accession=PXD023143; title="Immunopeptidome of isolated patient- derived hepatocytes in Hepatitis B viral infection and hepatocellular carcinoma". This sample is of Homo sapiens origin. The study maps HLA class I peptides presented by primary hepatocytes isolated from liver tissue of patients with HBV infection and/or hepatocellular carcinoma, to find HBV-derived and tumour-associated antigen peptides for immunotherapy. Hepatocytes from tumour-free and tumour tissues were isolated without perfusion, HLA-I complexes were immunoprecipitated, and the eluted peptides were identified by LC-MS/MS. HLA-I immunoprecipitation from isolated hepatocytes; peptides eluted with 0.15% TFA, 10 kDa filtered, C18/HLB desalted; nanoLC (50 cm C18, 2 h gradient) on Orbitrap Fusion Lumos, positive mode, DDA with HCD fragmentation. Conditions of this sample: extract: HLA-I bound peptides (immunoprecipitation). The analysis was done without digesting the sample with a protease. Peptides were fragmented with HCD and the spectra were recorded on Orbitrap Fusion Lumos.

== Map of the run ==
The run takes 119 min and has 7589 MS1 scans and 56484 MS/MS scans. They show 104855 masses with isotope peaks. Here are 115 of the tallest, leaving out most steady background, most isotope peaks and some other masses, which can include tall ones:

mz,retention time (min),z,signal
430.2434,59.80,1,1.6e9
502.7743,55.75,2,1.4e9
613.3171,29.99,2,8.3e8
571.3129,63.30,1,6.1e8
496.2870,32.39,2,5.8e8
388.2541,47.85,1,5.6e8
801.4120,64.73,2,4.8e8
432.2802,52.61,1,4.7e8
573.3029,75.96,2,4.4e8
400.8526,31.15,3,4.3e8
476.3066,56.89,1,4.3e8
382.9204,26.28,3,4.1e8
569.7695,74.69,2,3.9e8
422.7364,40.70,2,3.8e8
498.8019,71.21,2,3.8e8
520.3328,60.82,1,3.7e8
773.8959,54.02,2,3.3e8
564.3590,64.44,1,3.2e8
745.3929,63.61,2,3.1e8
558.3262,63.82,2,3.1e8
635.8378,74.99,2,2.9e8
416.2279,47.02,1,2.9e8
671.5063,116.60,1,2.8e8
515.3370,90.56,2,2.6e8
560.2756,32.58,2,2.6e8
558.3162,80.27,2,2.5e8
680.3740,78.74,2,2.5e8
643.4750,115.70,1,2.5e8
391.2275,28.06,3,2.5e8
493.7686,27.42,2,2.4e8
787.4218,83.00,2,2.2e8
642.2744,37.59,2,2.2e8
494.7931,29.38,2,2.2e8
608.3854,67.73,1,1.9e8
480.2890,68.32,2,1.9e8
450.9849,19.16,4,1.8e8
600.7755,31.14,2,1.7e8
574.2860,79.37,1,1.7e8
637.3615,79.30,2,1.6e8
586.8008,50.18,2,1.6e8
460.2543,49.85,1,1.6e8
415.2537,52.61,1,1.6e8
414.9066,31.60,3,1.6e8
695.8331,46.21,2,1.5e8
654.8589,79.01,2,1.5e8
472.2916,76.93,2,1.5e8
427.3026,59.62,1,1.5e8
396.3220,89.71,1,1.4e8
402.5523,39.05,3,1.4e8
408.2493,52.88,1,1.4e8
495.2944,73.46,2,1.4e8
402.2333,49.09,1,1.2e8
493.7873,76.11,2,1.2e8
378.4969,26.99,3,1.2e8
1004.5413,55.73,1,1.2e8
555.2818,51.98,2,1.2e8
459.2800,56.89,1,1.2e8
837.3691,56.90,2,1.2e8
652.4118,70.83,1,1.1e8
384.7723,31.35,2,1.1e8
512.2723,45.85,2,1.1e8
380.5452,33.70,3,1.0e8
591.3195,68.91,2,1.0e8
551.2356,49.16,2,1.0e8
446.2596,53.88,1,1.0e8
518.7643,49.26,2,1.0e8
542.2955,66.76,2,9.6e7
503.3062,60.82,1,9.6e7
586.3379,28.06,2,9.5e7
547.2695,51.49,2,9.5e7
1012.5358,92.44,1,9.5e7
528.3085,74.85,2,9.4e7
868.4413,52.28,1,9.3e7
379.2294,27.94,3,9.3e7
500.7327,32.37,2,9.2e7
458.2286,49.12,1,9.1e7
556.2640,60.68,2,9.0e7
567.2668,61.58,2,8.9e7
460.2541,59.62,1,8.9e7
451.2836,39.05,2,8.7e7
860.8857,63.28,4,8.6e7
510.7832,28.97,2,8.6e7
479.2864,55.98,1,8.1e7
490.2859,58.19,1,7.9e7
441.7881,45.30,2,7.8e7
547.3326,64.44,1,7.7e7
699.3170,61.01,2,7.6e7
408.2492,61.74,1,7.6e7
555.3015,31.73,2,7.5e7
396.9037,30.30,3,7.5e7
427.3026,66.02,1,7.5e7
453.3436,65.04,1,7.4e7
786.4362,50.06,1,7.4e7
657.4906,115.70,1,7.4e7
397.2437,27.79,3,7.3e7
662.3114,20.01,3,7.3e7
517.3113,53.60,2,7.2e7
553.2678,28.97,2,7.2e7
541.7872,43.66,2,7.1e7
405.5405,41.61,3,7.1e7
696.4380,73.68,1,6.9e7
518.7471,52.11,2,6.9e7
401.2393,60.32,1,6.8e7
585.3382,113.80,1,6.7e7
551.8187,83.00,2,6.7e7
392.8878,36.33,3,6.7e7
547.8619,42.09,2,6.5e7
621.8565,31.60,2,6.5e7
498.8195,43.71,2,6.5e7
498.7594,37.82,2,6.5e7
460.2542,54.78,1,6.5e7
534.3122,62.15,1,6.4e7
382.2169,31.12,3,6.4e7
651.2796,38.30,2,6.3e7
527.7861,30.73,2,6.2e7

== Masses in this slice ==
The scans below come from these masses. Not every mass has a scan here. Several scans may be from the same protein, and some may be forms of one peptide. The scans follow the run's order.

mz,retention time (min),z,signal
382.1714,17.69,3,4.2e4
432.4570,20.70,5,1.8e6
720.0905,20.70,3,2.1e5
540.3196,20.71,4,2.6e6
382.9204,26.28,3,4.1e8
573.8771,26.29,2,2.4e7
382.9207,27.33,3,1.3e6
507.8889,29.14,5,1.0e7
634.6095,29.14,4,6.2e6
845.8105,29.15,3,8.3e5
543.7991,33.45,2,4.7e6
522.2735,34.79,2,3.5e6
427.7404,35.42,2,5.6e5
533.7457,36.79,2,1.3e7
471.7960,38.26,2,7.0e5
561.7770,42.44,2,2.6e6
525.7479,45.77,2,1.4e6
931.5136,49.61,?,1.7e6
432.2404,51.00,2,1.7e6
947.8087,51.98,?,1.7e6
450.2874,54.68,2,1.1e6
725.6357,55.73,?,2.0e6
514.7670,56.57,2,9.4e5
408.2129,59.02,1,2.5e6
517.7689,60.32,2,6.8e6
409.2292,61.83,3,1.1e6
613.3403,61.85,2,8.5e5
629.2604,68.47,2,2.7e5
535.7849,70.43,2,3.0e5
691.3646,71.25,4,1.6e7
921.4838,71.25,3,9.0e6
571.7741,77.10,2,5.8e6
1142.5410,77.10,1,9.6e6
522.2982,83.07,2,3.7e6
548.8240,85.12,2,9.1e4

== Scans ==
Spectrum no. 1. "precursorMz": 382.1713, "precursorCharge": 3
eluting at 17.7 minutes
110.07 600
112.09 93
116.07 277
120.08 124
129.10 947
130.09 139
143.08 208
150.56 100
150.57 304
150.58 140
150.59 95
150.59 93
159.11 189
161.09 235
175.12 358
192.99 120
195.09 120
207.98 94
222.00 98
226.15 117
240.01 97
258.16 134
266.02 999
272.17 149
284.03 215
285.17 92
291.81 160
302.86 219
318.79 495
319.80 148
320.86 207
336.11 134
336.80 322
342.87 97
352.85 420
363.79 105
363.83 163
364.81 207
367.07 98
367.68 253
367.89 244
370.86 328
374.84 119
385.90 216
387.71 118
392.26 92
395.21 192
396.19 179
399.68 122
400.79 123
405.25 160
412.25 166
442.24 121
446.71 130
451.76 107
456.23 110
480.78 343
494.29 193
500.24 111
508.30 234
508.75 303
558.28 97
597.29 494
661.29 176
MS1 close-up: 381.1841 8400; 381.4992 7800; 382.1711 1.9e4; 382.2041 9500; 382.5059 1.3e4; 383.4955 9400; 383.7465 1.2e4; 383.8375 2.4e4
Plausible peptides:
1) STTGHCVHM[Oxidation]R (0.90)
Peak annotations: immonium H = 110.07, immonium R-NH3 = 112.09, a2 = 161.09, y1 = 175.12, y2-CH4SO = 258.16, y6-CH4SO(2+) = 367.68, y3-CH4SO = 395.21, y6(2+) = 399.68, y4-CH4SO = 494.29, y4 = 558.28, y5-CH4SO = 597.29, y5 = 661.29

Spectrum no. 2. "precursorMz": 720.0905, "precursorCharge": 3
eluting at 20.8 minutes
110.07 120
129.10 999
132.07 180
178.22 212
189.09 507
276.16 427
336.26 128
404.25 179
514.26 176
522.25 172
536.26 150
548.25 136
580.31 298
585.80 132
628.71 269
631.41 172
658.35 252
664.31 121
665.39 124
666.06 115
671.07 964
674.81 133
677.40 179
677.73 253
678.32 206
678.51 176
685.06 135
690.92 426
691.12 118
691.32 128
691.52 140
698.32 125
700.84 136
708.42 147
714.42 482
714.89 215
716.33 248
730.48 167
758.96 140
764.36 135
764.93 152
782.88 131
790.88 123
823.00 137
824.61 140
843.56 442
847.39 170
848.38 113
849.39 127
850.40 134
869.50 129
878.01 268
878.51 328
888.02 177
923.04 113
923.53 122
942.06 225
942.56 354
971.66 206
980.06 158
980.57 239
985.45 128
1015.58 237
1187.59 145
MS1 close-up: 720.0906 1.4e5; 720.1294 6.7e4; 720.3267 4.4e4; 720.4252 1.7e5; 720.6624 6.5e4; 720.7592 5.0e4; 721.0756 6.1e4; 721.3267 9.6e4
Plausible peptides:
1) KANAEKTSGSNVKIVKVKKE (0.99)
Peak annotations: y2 = 276.16, y3 = 404.25, b5 = 514.26, b11-NH3(2+) = 536.26, b12-NH3(2+) = 585.80, y5 = 631.41, b13(2+) = 658.35, b14(2+) = 714.89, y6 = 730.48, y14(2+) = 758.96, y15(2+) = 823.00, y7 = 843.56, b17-NH3(2+) = 869.50, b17(2+) = 878.01, y16-H2O(2+) = 878.51, y17(2+) = 923.04, b18(2+) = 942.06, b18(2+) isotope = 942.56, y8 = 971.66, y18(2+) = 980.06, y18(2+) isotope = 980.57, y19(2+) = 1015.58, b12 = 1187.59

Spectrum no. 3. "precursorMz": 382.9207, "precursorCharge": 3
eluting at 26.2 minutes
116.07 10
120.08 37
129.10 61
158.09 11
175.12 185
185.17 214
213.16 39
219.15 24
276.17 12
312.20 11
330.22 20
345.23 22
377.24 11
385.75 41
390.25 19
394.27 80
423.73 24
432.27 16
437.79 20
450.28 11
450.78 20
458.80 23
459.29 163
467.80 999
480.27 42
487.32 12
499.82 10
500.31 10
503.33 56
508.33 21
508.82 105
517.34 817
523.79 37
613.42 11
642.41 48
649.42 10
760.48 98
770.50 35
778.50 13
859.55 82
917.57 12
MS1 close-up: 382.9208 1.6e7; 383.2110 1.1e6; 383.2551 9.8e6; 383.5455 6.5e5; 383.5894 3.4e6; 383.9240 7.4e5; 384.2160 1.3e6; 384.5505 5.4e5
Plausible peptides:
1) IVFKRISKR (0.99)
Peak annotations: immonium F = 120.08, y1-NH3 = 158.09, y1 = 175.12, a2 = 185.17, b2 = 213.16, int FK = 276.17, y7(3+) = 312.20, y5(2+) = 330.22, y8(3+) = 345.23, y6-NH3(2+) = 385.75, y3 = 390.25, y6(2+) = 394.27, int FKR = 432.27, y7-H2O(2+) = 458.80, y7-NH3(2+) = 459.29, y7(2+) = 467.80, y4 = 503.33, y8-H2O(2+) = 508.33, y8-NH3(2+) = 508.82, y8(2+) = 517.34, y5-NH3 = 642.41, y6-NH3 = 770.50, y7-NH3 = 917.57

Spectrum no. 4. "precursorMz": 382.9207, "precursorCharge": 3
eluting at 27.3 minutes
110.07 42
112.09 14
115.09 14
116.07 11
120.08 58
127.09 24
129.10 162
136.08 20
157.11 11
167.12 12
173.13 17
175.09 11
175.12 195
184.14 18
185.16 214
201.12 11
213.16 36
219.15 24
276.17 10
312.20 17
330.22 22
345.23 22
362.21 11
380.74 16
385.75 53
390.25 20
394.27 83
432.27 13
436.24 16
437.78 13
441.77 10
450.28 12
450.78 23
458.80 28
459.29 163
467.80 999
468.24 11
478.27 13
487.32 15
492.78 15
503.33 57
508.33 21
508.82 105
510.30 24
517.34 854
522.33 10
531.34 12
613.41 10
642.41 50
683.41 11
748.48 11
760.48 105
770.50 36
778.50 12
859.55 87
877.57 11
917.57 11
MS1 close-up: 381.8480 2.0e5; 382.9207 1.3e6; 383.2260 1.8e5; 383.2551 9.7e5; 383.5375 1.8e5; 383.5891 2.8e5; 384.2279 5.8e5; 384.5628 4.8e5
The same precursor as scan 3. Shared peaks include scan 3's y3, y4, y5(2+), y6(2+), y7(2+), y7(3+), y8(2+) and y8(3+).
Plausible peptides:
1) IVFKRISKR (0.99)
Peak annotations: immonium R-NH3 = 112.09, immonium F = 120.08, y1-H2O = 157.11, int IS-CO = 173.13, y1 = 175.12, a2 = 185.16, int IS = 201.12, b2 = 213.16, int FK = 276.17, y7(3+) = 312.20, y5(2+) = 330.22, y8(3+) = 345.23, y6-NH3(2+) = 385.75, y3 = 390.25, y6(2+) = 394.27, int FKR = 432.27, y7-H2O(2+) = 458.80, y7-NH3(2+) = 459.29, y7(2+) = 467.80, y4 = 503.33, y8-H2O(2+) = 508.33, y8-NH3(2+) = 508.82, y8(2+) = 517.34, int VFKR = 531.34, y5-NH3 = 642.41, y6-NH3 = 770.50, y7-NH3 = 917.57

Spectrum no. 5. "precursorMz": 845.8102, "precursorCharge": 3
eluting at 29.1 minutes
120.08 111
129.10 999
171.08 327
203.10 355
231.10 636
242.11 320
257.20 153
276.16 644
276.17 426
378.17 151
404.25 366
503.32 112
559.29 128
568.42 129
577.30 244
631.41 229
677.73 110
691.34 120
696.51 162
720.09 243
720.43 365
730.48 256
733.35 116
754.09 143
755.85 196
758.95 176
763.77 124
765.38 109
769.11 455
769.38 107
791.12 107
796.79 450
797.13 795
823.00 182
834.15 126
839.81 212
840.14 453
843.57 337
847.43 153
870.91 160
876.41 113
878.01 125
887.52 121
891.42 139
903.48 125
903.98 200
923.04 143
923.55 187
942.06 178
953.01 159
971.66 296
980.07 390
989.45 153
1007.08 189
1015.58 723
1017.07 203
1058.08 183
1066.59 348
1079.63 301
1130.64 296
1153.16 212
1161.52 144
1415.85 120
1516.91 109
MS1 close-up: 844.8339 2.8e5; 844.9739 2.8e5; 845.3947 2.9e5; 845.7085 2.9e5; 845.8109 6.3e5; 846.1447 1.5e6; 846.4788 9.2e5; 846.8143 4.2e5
Compared with scan 2, this peptide measures about 377.16 Da heavier. Recurring here: scan 2's y6, y7, y8, y14(2+), y15(2+), y17(2+), y18(2+) and y19(2+). Moved by the same mass, divided by the ion's charge: that scan's b5 to 891.42 (b8 here), b14(2+) to 903.48 (b17(2+) here), b17(2+) to 1066.59 (b20(2+) here), b18(2+) to 1130.64 (b21(2+) here).
Plausible peptides:
1) TEFKANAEKTSGSNVKIVKVKKE (0.99)
Peak annotations: immonium F = 120.08, a2 = 203.10, b2 = 231.10, int KK = 257.20, y2 = 276.16, int FK = 276.17, b3 = 378.17, y3 = 404.25, y4 = 503.32, b5-H2O = 559.29, b5 = 577.30, y5 = 631.41, b6 = 691.34, y20(3+) = 720.09, y20(3+) isotope = 720.43, y6 = 730.48, b14(2+) = 733.35, y14(2+) = 758.95, y21(3+) = 769.11, y15(2+) = 823.00, precursor-H2O(3+) = 839.81, precursor-NH3(3+) = 840.14, y7 = 843.57, y16(2+) = 887.52, b8 = 891.42, b17(2+) = 903.48, b17(2+) isotope = 903.98, y17(2+) = 923.04, y17(2+) isotope = 923.55, b18(2+) = 953.01, y8 = 971.66, y18(2+) = 980.07, y19-NH3(2+) = 1007.08, y19(2+) = 1015.58, b20-NH3(2+) = 1058.08, b20(2+) = 1066.59, y20(2+) = 1079.63, b21(2+) = 1130.64, y21(2+) = 1153.16, y13 = 1415.85, y14 = 1516.91

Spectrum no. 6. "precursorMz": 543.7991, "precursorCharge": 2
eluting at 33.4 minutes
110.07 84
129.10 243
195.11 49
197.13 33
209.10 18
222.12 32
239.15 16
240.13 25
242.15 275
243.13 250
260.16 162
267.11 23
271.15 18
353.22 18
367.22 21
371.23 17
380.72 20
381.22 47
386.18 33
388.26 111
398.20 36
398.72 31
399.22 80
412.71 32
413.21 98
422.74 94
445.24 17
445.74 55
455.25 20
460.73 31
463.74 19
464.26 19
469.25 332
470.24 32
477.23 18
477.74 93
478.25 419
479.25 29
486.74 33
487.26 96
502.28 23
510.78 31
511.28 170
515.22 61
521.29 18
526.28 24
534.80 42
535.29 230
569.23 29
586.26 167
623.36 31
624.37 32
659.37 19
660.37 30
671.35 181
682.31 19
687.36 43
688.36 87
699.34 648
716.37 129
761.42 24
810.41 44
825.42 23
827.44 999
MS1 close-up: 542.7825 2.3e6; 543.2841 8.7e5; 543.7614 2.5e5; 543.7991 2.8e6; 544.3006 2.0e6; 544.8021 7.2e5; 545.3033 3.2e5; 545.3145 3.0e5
Plausible peptides:
1) NRDEAIKQL (0.99)
Peak annotations: y2-H2O = 242.15, y2-NH3 = 243.13, y2 = 260.16, b2 = 271.15, y3-NH3 = 371.23, b3 = 386.18, y3 = 388.26, b8-H2O(2+) = 469.25, b8(2+) = 478.25, b4 = 515.22, precursor-H2O(2+) = 534.80, precursor-NH3(2+) = 535.29, b5-NH3 = 569.23, b5 = 586.26, a6 = 671.35, b6-NH3 = 682.31, b6 = 699.34, b7-NH3 = 810.41, b7 = 827.44

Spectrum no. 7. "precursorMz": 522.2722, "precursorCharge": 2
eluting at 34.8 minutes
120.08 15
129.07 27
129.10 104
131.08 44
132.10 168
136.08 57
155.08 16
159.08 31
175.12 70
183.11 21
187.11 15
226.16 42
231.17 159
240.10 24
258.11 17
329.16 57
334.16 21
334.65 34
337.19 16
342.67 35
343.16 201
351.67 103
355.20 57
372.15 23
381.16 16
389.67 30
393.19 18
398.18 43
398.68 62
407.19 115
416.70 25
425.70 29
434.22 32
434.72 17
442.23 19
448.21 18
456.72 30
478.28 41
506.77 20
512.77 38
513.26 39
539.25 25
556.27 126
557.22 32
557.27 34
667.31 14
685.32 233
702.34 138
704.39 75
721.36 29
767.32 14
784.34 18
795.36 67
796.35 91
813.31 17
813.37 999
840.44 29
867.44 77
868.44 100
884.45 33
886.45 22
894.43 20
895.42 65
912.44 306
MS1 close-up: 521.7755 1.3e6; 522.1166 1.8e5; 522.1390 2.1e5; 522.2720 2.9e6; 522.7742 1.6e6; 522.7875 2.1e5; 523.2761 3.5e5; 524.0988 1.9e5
Plausible peptides:
1) KPESNEQVL (0.99)
Peak annotations: y1 = 132.10, b2 = 226.16, y2 = 231.17, int EQ-H2O = 240.10, int EQ = 258.11, b6-H2O(2+) = 334.16, b6-NH3(2+) = 334.65, b3-H2O = 337.19, b6(2+) = 343.16, b3 = 355.20, int NEQ = 372.15, b7-H2O(2+) = 398.18, b7-NH3(2+) = 398.68, b7(2+) = 407.19, b4 = 442.23, b8-NH3(2+) = 448.21, b8(2+) = 456.72, precursor-H2O(2+) = 513.26, b5-NH3 = 539.25, b5 = 556.27, int PESNE = 557.22, b6-H2O = 667.31, b6 = 685.32, b7-H2O = 795.36, b7-NH3 = 796.35, b7 = 813.37, a8 = 884.45, b8-H2O = 894.43, b8-NH3 = 895.42, b8 = 912.44

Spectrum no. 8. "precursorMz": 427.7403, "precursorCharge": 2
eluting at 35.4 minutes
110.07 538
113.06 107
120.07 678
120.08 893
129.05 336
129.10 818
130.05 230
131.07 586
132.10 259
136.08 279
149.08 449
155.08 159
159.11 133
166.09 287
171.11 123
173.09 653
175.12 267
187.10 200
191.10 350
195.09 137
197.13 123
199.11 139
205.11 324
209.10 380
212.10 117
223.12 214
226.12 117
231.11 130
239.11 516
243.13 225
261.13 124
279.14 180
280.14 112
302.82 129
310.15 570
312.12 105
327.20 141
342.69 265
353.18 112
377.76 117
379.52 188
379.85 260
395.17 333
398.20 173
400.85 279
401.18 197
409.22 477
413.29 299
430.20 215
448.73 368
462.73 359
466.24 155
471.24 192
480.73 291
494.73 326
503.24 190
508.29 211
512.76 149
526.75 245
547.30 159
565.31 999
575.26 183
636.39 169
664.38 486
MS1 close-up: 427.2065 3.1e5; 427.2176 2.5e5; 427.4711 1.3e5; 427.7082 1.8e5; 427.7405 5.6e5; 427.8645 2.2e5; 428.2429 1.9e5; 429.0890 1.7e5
Plausible peptides:
1) THAVVGVAT (0.99)
Peak annotations: immonium H = 110.07, y1 = 120.07, y2-H2O = 173.09, y2 = 191.10, b2 = 239.11, b3 = 310.15, int AVVG = 327.20, b4 = 409.22, b5 = 508.29, b6-H2O = 547.30, b6 = 565.31, b7 = 664.38

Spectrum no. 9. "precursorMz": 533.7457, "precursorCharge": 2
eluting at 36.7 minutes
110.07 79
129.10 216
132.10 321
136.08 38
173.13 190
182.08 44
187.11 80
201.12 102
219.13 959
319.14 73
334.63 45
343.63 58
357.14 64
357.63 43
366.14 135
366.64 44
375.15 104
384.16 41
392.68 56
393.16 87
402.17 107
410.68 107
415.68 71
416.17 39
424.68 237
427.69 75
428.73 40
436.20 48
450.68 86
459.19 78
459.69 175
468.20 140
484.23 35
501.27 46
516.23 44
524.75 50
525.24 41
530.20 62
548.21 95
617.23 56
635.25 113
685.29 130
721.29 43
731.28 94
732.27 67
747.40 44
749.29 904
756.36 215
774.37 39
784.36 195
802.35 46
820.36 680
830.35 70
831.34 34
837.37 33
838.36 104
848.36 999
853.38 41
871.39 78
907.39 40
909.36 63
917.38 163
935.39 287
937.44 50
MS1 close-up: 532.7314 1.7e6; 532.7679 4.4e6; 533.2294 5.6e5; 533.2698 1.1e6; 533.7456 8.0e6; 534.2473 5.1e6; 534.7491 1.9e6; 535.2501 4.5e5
Plausible peptides:
1) ERDM[Oxidation]SNVSL (0.99)
Peak annotations: y1 = 132.10, int VS = 187.11, y2-H2O = 201.12, y2 = 219.13, b6-H2O(2+) = 366.14, b6-NH3(2+) = 366.64, b6(2+) = 375.15, b7-H2O(2+) = 415.68, b7-NH3(2+) = 416.17, b7(2+) = 424.68, b8-H2O(2+) = 459.19, b8-NH3(2+) = 459.69, b8(2+) = 468.20, y5-H2O = 501.27, precursor-H2O(2+) = 524.75, precursor-NH3(2+) = 525.24, b4-H2O = 530.20, b4 = 548.21, b5-H2O = 617.23, b5 = 635.25, b6-CH4SO = 685.29, a6 = 721.29, b6-H2O = 731.28, b6-NH3 = 732.27, b6 = 749.29, b7-CH4SO = 784.36, a7 = 820.36, b7-H2O = 830.35, b7-NH3 = 831.34, b7 = 848.36, b8-CH4SO = 871.39, a8 = 907.39, b8-H2O = 917.38, b8 = 935.39, y8 = 937.44

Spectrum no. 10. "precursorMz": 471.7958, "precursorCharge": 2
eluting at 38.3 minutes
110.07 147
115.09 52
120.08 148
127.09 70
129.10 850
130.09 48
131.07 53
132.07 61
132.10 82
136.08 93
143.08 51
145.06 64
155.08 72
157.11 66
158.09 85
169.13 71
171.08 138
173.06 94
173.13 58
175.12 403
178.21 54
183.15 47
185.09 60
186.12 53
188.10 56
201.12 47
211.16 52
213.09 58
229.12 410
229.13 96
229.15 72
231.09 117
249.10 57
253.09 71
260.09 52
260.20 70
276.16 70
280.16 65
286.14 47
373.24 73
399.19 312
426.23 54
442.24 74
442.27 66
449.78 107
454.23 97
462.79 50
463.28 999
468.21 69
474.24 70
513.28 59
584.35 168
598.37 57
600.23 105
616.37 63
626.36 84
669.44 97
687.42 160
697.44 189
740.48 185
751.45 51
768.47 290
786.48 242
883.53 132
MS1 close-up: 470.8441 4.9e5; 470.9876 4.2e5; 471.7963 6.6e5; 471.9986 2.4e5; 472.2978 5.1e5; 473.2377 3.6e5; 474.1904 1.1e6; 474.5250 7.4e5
Plausible peptides:
1) RVNLTIAR (0.65)
2) RVIGTAVAR (0.15)
3) RVASALVAR (0.15)
Peak annotations (first sequence): y1-H2O = 157.11, y1-NH3 = 158.09, y1 = 175.12, y2-NH3 = 229.13, int NLTI = 442.27, precursor-H2O(2+) = 462.79, precursor-NH3(2+) = 463.28, b5 = 584.35, a6 = 669.44, y6 = 687.42, b6 = 697.44, a7 = 740.48, b7-NH3 = 751.45, b7 = 768.47, y7 = 786.48

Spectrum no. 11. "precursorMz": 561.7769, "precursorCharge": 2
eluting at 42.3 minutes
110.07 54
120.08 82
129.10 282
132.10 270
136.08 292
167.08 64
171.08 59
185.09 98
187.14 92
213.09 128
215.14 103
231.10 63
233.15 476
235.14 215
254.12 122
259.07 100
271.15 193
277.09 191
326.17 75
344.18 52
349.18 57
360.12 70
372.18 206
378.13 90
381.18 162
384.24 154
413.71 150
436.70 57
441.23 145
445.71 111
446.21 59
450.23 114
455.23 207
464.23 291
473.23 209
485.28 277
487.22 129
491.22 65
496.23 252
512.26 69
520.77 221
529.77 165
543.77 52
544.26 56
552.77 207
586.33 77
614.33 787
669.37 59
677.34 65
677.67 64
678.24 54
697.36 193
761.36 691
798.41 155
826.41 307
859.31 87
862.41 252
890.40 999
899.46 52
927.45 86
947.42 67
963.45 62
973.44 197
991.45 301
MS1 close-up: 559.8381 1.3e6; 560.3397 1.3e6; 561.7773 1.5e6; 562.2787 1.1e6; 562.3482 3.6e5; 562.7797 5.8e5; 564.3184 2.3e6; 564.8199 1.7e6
Plausible peptides:
1) NRLTEM[Oxidation]ETL (0.99)
Peak annotations: y1 = 132.10, int TE-H2O = 213.09, y2-H2O = 215.14, int TE = 231.10, y2 = 233.15, b2-NH3 = 254.12, int EM[Oxidation]-H2O = 259.07, b2 = 271.15, int EM[Oxidation] = 277.09, y3-H2O = 344.18, int TEM[Oxidation]-H2O = 360.12, b6-H2O(2+) = 372.18, int TEM[Oxidation] = 378.13, b6(2+) = 381.18, b3 = 384.24, b7-H2O(2+) = 436.70, b7(2+) = 445.71, b4 = 485.28, b8-H2O(2+) = 487.22, y4-H2O = 491.22, b8(2+) = 496.23, precursor-H2O(2+) = 552.77, a5 = 586.33, b5 = 614.33, b6-CH4SO = 697.36, b6 = 761.36, b7-CH4SO = 826.41, a7 = 862.41, b7 = 890.40, b8-CH4SO = 927.45, a8 = 963.45, b8-H2O = 973.44, b8 = 991.45

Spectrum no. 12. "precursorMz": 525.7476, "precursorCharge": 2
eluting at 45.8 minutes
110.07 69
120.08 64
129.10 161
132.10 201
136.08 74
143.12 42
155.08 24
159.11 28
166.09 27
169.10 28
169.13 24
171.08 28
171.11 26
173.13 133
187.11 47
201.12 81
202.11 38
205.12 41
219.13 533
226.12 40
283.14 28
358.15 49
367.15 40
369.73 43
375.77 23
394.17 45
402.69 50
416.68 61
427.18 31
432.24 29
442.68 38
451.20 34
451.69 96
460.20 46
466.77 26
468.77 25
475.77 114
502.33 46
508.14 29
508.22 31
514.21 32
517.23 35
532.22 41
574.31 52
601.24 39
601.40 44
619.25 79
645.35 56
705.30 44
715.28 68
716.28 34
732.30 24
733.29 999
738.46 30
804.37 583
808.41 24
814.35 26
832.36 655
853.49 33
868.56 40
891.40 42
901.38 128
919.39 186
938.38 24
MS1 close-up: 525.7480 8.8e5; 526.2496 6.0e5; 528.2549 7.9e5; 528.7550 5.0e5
Relative to scan 9, the neutral mass is about 16.00 Da lighter. Shared peaks include scan 9's y1 and y2. Shifted by that mass, divided by the ion's charge: that scan's b4 to 532.22, b5 to 619.25, b6 to 733.29, b6(2+) to 367.15, b7 to 832.36.
Plausible peptides:
1) ERDMSNVSL (0.99)
Peak annotations: y1 = 132.10, int VS-CO = 159.11, int VS-H2O = 169.10, int VS = 187.11, y2-H2O = 201.12, y2 = 219.13, b6-H2O(2+) = 358.15, b6(2+) = 367.15, b7(2+) = 416.68, y4 = 432.24, b8-H2O(2+) = 451.20, b8-NH3(2+) = 451.69, b8(2+) = 460.20, b4-H2O = 514.21, precursor-NH3(2+) = 517.23, b4 = 532.22, b5-H2O = 601.24, b5 = 619.25, a6 = 705.30, b6-H2O = 715.28, b6 = 733.29, a7 = 804.37, b7-H2O = 814.35, b7 = 832.36, a8 = 891.40, b8-H2O = 901.38, b8 = 919.39

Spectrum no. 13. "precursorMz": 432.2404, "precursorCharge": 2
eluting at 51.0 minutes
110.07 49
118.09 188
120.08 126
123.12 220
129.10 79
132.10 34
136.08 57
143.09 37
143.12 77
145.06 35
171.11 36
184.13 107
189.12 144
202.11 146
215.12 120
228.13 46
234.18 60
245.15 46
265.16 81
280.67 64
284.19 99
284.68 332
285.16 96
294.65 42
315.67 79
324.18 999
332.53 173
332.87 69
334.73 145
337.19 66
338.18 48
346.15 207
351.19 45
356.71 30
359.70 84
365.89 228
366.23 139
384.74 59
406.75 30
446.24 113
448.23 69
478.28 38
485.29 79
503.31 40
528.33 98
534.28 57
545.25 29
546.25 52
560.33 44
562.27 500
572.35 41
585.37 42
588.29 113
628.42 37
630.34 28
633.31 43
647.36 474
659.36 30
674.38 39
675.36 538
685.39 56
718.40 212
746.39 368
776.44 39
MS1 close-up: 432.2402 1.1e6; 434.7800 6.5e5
Plausible peptides:
1) SGFRNIAV (0.98)
Peak annotations: y1 = 118.09, immonium F = 120.08, b2 = 145.06, y2-H2O = 171.11, y2 = 189.12, b6(2+) = 338.18, b4 = 448.23, a5 = 534.28, b5-NH3 = 545.25, b5 = 562.27, y5 = 572.35, a6 = 647.36, b6 = 675.36, a7 = 718.40, b7 = 746.39, y7 = 776.44

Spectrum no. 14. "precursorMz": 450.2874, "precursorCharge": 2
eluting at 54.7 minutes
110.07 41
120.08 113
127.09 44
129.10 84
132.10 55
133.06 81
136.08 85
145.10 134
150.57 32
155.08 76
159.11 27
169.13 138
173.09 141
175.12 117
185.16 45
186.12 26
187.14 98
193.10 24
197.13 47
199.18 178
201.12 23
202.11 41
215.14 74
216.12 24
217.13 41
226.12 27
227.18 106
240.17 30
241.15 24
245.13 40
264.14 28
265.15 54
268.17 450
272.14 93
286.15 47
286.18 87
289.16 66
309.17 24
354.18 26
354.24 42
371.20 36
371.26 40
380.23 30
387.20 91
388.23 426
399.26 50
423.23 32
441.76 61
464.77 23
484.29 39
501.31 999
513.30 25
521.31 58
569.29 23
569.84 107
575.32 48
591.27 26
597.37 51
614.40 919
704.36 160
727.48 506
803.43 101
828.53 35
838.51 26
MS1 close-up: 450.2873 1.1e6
Plausible peptides:
1) ATLLIVNR (0.99)
Peak annotations: a2 = 145.10, b2-H2O = 155.08, b2 = 173.09, y1 = 175.12, int TL-CO = 187.14, int TL-H2O = 197.13, int LL-CO = 199.18, int TL = 215.14, int LL = 227.18, b3-H2O = 268.17, y2-NH3 = 272.14, b3 = 286.18, y2 = 289.16, y3-NH3 = 371.20, a4 = 371.26, y3 = 388.23, b4 = 399.26, y4-NH3 = 484.29, y4 = 501.31, y5-NH3 = 597.37, y5 = 614.40, y6 = 727.48, y7 = 828.53

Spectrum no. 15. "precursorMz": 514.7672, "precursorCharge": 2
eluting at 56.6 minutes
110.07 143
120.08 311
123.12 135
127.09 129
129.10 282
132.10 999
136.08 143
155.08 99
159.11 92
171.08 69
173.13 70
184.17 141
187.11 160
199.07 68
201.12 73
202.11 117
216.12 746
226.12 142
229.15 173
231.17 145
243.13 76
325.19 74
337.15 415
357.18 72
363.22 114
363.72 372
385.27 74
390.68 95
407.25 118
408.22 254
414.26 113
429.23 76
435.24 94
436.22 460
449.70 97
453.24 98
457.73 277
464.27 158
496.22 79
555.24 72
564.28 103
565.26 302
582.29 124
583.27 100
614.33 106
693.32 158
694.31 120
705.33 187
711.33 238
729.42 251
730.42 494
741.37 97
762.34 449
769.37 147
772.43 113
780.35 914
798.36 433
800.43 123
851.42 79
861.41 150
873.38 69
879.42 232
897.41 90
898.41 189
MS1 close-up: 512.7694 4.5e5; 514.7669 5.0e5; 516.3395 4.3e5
Plausible peptides:
1) QPQVEESVL (0.99)
Peak annotations: y1 = 132.10, int SV-CO = 159.11, int SV = 187.11, b2 = 226.12, y2 = 231.17, int PQV = 325.19, b3-NH3 = 337.15, int QVE = 357.18, y4-H2O = 429.23, b4-H2O = 435.24, b4-NH3 = 436.22, b4 = 453.24, b5-H2O = 564.28, b5-NH3 = 565.26, b5 = 582.29, int PQVEE = 583.27, b6-H2O = 693.32, b6-NH3 = 694.31, b6 = 711.33, b7-H2O = 780.35, b7 = 798.36, b8-H2O = 879.42

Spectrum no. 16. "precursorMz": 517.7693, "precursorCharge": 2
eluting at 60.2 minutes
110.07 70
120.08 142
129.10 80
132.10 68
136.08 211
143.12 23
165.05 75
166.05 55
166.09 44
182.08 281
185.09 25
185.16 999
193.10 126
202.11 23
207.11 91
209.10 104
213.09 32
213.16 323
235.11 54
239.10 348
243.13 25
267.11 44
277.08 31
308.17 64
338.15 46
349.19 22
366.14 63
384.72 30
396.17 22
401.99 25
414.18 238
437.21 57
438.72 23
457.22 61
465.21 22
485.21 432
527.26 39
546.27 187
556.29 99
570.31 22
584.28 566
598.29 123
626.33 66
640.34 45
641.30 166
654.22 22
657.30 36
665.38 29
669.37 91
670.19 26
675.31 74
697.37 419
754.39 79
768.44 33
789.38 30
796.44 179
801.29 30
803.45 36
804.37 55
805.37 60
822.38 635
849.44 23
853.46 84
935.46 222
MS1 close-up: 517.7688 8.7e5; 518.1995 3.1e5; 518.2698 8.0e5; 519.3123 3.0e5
Plausible peptides:
1) VLFEHAVGY (0.99)
Peak annotations: immonium H = 110.07, immonium F = 120.08, immonium Y = 136.08, y1 = 182.08, a2 = 185.16, int HA = 209.10, b2 = 213.16, y2 = 239.10, int EH = 267.11, int HAV = 308.17, int EHA = 338.15, b6(2+) = 349.19, int FEH-H2O = 396.17, int FEH = 414.18, int EHAV = 437.21, int FEHA = 485.21, int LFEH = 527.26, y5 = 546.27, b5 = 626.33, y6-H2O = 657.30, a6 = 669.37, y6 = 675.31, b6 = 697.37, a7 = 768.44, b7 = 796.44, y7-H2O = 804.37, y7 = 822.38, b8 = 853.46, y8 = 935.46

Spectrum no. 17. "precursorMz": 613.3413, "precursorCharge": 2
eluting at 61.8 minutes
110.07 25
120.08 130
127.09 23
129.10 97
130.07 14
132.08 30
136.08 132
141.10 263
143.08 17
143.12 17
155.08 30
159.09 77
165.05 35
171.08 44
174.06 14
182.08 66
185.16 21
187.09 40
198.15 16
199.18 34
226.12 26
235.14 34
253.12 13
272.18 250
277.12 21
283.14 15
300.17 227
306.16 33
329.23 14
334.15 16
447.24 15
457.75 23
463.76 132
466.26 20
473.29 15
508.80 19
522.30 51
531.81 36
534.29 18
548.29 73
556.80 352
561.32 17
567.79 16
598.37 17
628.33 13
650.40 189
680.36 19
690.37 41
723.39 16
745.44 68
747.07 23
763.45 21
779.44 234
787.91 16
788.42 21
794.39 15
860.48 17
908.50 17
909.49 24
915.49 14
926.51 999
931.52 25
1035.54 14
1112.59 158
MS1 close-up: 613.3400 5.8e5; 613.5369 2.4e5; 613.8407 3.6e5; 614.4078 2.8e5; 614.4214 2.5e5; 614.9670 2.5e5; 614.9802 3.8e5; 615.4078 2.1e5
Plausible peptides:
1) IWFEKRLAY (0.99)
Peak annotations: immonium F = 120.08, immonium Y = 136.08, immonium W = 159.09, y1 = 182.08, y2 = 253.12, a2 = 272.18, int FE = 277.12, b2 = 300.17, int WF-CO = 306.16, int WF = 334.15, b3 = 447.24, y7(2+) = 463.76, y4 = 522.30, y8-NH3(2+) = 548.29, y8(2+) = 556.80, int FEKR = 561.32, y5 = 650.40, y6 = 779.44, b6 = 860.48, y7-H2O = 908.50, y7-NH3 = 909.49, y7 = 926.51, y8 = 1112.59

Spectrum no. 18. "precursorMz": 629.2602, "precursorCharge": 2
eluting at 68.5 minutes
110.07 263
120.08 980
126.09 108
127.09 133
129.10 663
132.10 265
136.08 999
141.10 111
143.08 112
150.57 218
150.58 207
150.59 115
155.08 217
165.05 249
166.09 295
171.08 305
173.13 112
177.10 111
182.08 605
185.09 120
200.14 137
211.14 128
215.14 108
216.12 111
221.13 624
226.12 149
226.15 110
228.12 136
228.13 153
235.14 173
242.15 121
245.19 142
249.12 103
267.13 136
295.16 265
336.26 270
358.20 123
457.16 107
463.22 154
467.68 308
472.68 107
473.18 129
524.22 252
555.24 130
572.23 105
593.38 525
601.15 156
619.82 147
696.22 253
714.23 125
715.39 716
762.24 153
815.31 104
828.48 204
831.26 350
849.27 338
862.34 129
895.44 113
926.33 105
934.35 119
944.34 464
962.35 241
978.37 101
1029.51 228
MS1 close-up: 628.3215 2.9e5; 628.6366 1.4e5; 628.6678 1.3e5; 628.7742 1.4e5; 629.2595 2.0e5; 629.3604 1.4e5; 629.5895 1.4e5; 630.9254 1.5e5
Plausible peptides: not identified

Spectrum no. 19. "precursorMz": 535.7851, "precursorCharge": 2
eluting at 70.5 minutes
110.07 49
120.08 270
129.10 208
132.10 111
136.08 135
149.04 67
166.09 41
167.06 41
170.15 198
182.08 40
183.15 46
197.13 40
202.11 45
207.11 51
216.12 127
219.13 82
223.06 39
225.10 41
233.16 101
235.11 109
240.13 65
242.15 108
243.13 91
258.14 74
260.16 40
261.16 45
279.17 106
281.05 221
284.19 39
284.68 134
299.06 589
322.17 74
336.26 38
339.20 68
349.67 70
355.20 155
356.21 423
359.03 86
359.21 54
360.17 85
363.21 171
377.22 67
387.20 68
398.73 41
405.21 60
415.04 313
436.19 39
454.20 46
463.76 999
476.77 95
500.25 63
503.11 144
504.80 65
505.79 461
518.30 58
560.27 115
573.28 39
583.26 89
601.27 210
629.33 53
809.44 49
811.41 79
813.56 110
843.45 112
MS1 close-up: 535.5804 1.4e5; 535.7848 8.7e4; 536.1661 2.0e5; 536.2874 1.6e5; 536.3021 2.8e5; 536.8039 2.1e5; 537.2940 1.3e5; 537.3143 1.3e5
Plausible peptides:
1) SHQTFPLQL (0.90)
Peak annotations: immonium H = 110.07, immonium F = 120.08, y1 = 132.10, b2 = 225.10, y2-H2O = 242.15, y2-NH3 = 243.13, y2 = 260.16, b6(2+) = 349.67, b4-H2O = 436.19, b4 = 454.20, a5 = 573.28, b5-H2O = 583.26, b5 = 601.27, b7 = 811.41

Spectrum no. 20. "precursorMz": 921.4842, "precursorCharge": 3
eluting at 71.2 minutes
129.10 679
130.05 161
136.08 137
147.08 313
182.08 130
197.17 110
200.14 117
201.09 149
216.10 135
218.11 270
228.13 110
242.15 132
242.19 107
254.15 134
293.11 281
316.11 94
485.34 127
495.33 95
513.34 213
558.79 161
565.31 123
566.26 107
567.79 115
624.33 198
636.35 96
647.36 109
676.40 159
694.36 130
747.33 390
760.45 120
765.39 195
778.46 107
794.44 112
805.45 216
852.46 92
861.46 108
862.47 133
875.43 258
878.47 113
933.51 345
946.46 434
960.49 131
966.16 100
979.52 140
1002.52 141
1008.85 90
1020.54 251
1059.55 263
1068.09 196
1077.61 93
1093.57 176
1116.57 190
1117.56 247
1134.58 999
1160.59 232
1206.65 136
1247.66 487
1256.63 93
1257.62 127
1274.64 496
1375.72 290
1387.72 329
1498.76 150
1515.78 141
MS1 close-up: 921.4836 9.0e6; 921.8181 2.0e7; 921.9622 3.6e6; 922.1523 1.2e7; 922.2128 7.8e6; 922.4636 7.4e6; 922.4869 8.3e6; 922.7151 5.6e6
Plausible peptides:
1) KIGTIYEGASNIQLNTIAKHIDAEY (0.90)
Peak annotations: immonium Y = 136.08, y1 = 182.08, int AK = 200.14, int AE = 201.09, int NT = 216.10, int NI = 228.13, int IQ = 242.15, b2 = 242.19, y2-H2O = 293.11, int DAE = 316.11, a5 = 485.34, b5-H2O = 495.33, b5 = 513.34, b11-H2O(2+) = 558.79, b11(2+) = 567.79, b12(2+) = 624.33, b6 = 676.40, y6 = 747.33, b7 = 805.45, b16(2+) = 852.46, b8 = 862.47, y7 = 875.43, b9 = 933.51, y8 = 946.46, b10-H2O = 1002.52, b10 = 1020.54, y9 = 1059.55, b20-H2O(2+) = 1068.09, b11-H2O = 1116.57, b11-NH3 = 1117.56, b11 = 1134.58, y10 = 1160.59, b12 = 1247.66, y11-H2O = 1256.63, y11-NH3 = 1257.62, y11 = 1274.64, b13 = 1375.72, y12 = 1387.72, y13-NH3 = 1498.76, y13 = 1515.78

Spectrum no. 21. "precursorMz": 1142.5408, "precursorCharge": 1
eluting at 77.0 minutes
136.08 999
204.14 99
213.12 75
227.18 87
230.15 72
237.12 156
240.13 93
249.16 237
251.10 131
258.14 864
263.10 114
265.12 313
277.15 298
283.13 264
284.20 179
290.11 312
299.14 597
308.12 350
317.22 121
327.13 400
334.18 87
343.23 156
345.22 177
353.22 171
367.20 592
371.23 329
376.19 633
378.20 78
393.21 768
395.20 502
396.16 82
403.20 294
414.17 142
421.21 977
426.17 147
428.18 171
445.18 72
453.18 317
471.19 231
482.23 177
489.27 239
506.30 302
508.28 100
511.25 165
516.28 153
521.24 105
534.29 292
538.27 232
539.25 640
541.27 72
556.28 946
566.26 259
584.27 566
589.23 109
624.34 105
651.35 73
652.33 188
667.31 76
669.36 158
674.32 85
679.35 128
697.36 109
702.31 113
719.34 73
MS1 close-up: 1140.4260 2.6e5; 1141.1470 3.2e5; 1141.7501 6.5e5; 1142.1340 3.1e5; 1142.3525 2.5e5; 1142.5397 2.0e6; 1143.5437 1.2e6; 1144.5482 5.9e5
Plausible peptides:
1) YYSGLIYTY (0.99)
Peak annotations: immonium Y = 136.08, int SGL-H2O = 240.13, int SGL = 258.14, y2-H2O = 265.12, y2 = 283.13, int GLI = 284.20, int YSG-H2O = 290.11, a2 = 299.14, int YSG = 308.12, b2 = 327.13, int SGLI = 371.23, int IYT = 378.20, b3 = 414.17, int YSGL = 421.21, y3-H2O = 428.18, b4-H2O = 453.18, b4 = 471.19, y4-H2O = 541.27, a5 = 556.28, b5-H2O = 566.26, b5 = 584.27, a6 = 669.36, b6-H2O = 679.35, b6 = 697.36

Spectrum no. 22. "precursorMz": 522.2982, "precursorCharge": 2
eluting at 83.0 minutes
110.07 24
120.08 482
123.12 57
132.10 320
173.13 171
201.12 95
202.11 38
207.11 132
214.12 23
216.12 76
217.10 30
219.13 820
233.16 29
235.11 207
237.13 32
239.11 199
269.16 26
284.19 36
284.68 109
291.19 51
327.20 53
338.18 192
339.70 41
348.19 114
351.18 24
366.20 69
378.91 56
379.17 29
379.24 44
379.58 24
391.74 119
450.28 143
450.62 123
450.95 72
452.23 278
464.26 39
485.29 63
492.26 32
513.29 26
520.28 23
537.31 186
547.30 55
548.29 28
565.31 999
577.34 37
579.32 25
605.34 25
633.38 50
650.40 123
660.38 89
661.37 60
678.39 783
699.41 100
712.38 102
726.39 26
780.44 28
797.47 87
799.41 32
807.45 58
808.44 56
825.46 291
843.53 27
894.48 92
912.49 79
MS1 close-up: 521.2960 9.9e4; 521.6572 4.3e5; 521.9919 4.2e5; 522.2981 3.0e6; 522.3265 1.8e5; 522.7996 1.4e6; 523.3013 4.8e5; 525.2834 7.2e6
Plausible peptides:
1) THVNILFSL (0.99)
Peak annotations: immonium H = 110.07, immonium F = 120.08, y1 = 132.10, y2-H2O = 201.12, int FS-CO = 207.11, int VN = 214.12, int FS-H2O = 217.10, y2 = 219.13, int FS = 235.11, int HV = 237.13, b2 = 239.11, int VNI = 327.20, b3 = 338.18, b6(2+) = 339.70, y3-H2O = 348.19, int HVN = 351.18, y3 = 366.20, b4 = 452.23, int HVNI = 464.26, precursor-H2O(2+) = 513.29, a5 = 537.31, b5-H2O = 547.30, b5-NH3 = 548.29, b5 = 565.31, a6 = 650.40, b6-H2O = 660.38, b6-NH3 = 661.37, b6 = 678.39, a7 = 797.47, b7-H2O = 807.45, b7-NH3 = 808.44, b7 = 825.46, b8-H2O = 894.48, b8 = 912.49

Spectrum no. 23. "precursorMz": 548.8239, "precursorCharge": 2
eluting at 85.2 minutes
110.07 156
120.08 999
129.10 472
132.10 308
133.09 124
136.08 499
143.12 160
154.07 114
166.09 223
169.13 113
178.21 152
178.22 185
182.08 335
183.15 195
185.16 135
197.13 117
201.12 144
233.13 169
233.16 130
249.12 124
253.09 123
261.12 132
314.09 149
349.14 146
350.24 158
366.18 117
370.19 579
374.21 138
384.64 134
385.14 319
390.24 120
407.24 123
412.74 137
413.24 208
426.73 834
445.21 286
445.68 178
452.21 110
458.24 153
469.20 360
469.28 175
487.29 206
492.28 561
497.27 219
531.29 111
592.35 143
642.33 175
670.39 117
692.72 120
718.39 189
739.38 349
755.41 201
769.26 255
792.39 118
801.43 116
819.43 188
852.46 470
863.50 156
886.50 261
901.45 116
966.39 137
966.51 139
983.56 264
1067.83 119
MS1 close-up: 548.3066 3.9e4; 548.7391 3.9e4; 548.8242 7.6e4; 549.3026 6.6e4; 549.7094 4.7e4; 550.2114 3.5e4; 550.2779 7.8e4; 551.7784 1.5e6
Plausible peptides:
1) LPYLIHDIL (0.95)
Peak annotations: immonium H = 110.07, y1 = 132.10, immonium Y = 136.08, a2 = 183.15, int IHD = 366.18, b3 = 374.21, int YLI = 390.24, b7(2+) = 426.73, b4-H2O = 469.28, b4 = 487.29, y8(2+) = 492.28, y4 = 497.27, y5-H2O = 592.35, int PYLIHD = 739.38, b7 = 852.46, y7 = 886.50, y8 = 983.56
Apparently also in the isolation window: SFDRLVTFL, 2+, precursor 549.30. Ions: b6 = 718.39, b7 = 819.43, y7 = 863.50, b8 = 966.51

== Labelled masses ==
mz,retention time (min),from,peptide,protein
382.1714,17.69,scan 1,STTGHCVHM[Oxidation]R,HNRNPF (or a close relative)
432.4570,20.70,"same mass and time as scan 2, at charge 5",KANAEKTSGSNVKIVKVKKE,ATP5F1E
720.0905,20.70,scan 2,KANAEKTSGSNVKIVKVKKE,ATP5F1E
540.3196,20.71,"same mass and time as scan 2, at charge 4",KANAEKTSGSNVKIVKVKKE,ATP5F1E
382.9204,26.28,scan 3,IVFKRISKR,FABP1
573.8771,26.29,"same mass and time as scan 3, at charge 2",IVFKRISKR,FABP1
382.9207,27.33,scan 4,IVFKRISKR,FABP1
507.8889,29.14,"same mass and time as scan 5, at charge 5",TEFKANAEKTSGSNVKIVKVKKE,ATP5F1E
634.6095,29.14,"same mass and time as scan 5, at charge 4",TEFKANAEKTSGSNVKIVKVKKE,ATP5F1E
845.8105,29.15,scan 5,TEFKANAEKTSGSNVKIVKVKKE,ATP5F1E
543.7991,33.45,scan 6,NRDEAIKQL,MYH9
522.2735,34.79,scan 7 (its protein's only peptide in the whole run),KPESNEQVL,TRUB1 (rests on one peptide)
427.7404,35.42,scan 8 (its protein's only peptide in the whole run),THAVVGVAT,SPSB1 (or a close relative) (rests on one peptide)
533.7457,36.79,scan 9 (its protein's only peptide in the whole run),ERDM[Oxidation]SNVSL,PMPCA (rests on one peptide)
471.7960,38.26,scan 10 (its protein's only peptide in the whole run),RVNLTIAR (uncertain),"LNX2, if the peptide is right (rests on one peptide)"
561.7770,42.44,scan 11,NRLTEM[Oxidation]ETL,MYH9
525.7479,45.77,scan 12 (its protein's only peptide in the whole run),ERDMSNVSL,PMPCA (rests on one peptide)
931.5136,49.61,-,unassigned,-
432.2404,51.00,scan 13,SGFRNIAV,ATM
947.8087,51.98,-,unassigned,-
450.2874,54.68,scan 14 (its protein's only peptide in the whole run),ATLLIVNR,RNF40 (rests on one peptide)
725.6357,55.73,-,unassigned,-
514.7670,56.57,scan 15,QPQVEESVL,NOP56
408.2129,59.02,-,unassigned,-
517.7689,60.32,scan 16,VLFEHAVGY,NOP56
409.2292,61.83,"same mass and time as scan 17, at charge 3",IWFEKRLAY,ATM
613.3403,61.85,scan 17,IWFEKRLAY,ATM
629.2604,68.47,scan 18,unassigned,-
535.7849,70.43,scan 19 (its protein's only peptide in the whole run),SHQTFPLQL,AGO4 (or a close relative) (rests on one peptide)
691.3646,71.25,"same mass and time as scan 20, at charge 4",KIGTIYEGASNIQLNTIAKHIDAEY,-
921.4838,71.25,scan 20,KIGTIYEGASNIQLNTIAKHIDAEY,-
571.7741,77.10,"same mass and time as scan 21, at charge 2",YYSGLIYTY,MYH9 (or a close relative)
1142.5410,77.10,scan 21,YYSGLIYTY,MYH9 (or a close relative)
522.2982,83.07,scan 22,THVNILFSL,OIT3
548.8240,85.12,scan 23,LPYLIHDIL,ATM

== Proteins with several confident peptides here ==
- Scans 2 and 5: 2 peptides of ATP synthase F(1) complex subunit epsilon, mitochondrial (ATP5F1E, P56381). These scans cover residues 29-51 of its 51 residues.
- Scans 6, 11 and 21: 3 peptides of Myosin-9 (MYH9, P35579). These scans cover residues 105-113, 866-874 and 1632-1640 of its 1960 residues. 1 of the peptides could also come from a close relative.
- Scans 13, 17 and 23: 3 peptides of Serine-protein kinase ATM (ATM, Q13315). These scans cover residues 334-341, 1842-1850 and 2844-2852 of its 3056 residues.
- Scans 15 and 16: 2 peptides of Nucleolar protein 56 (NOP56, O00567). These scans cover residues 6-14 and 29-37 of its 594 residues.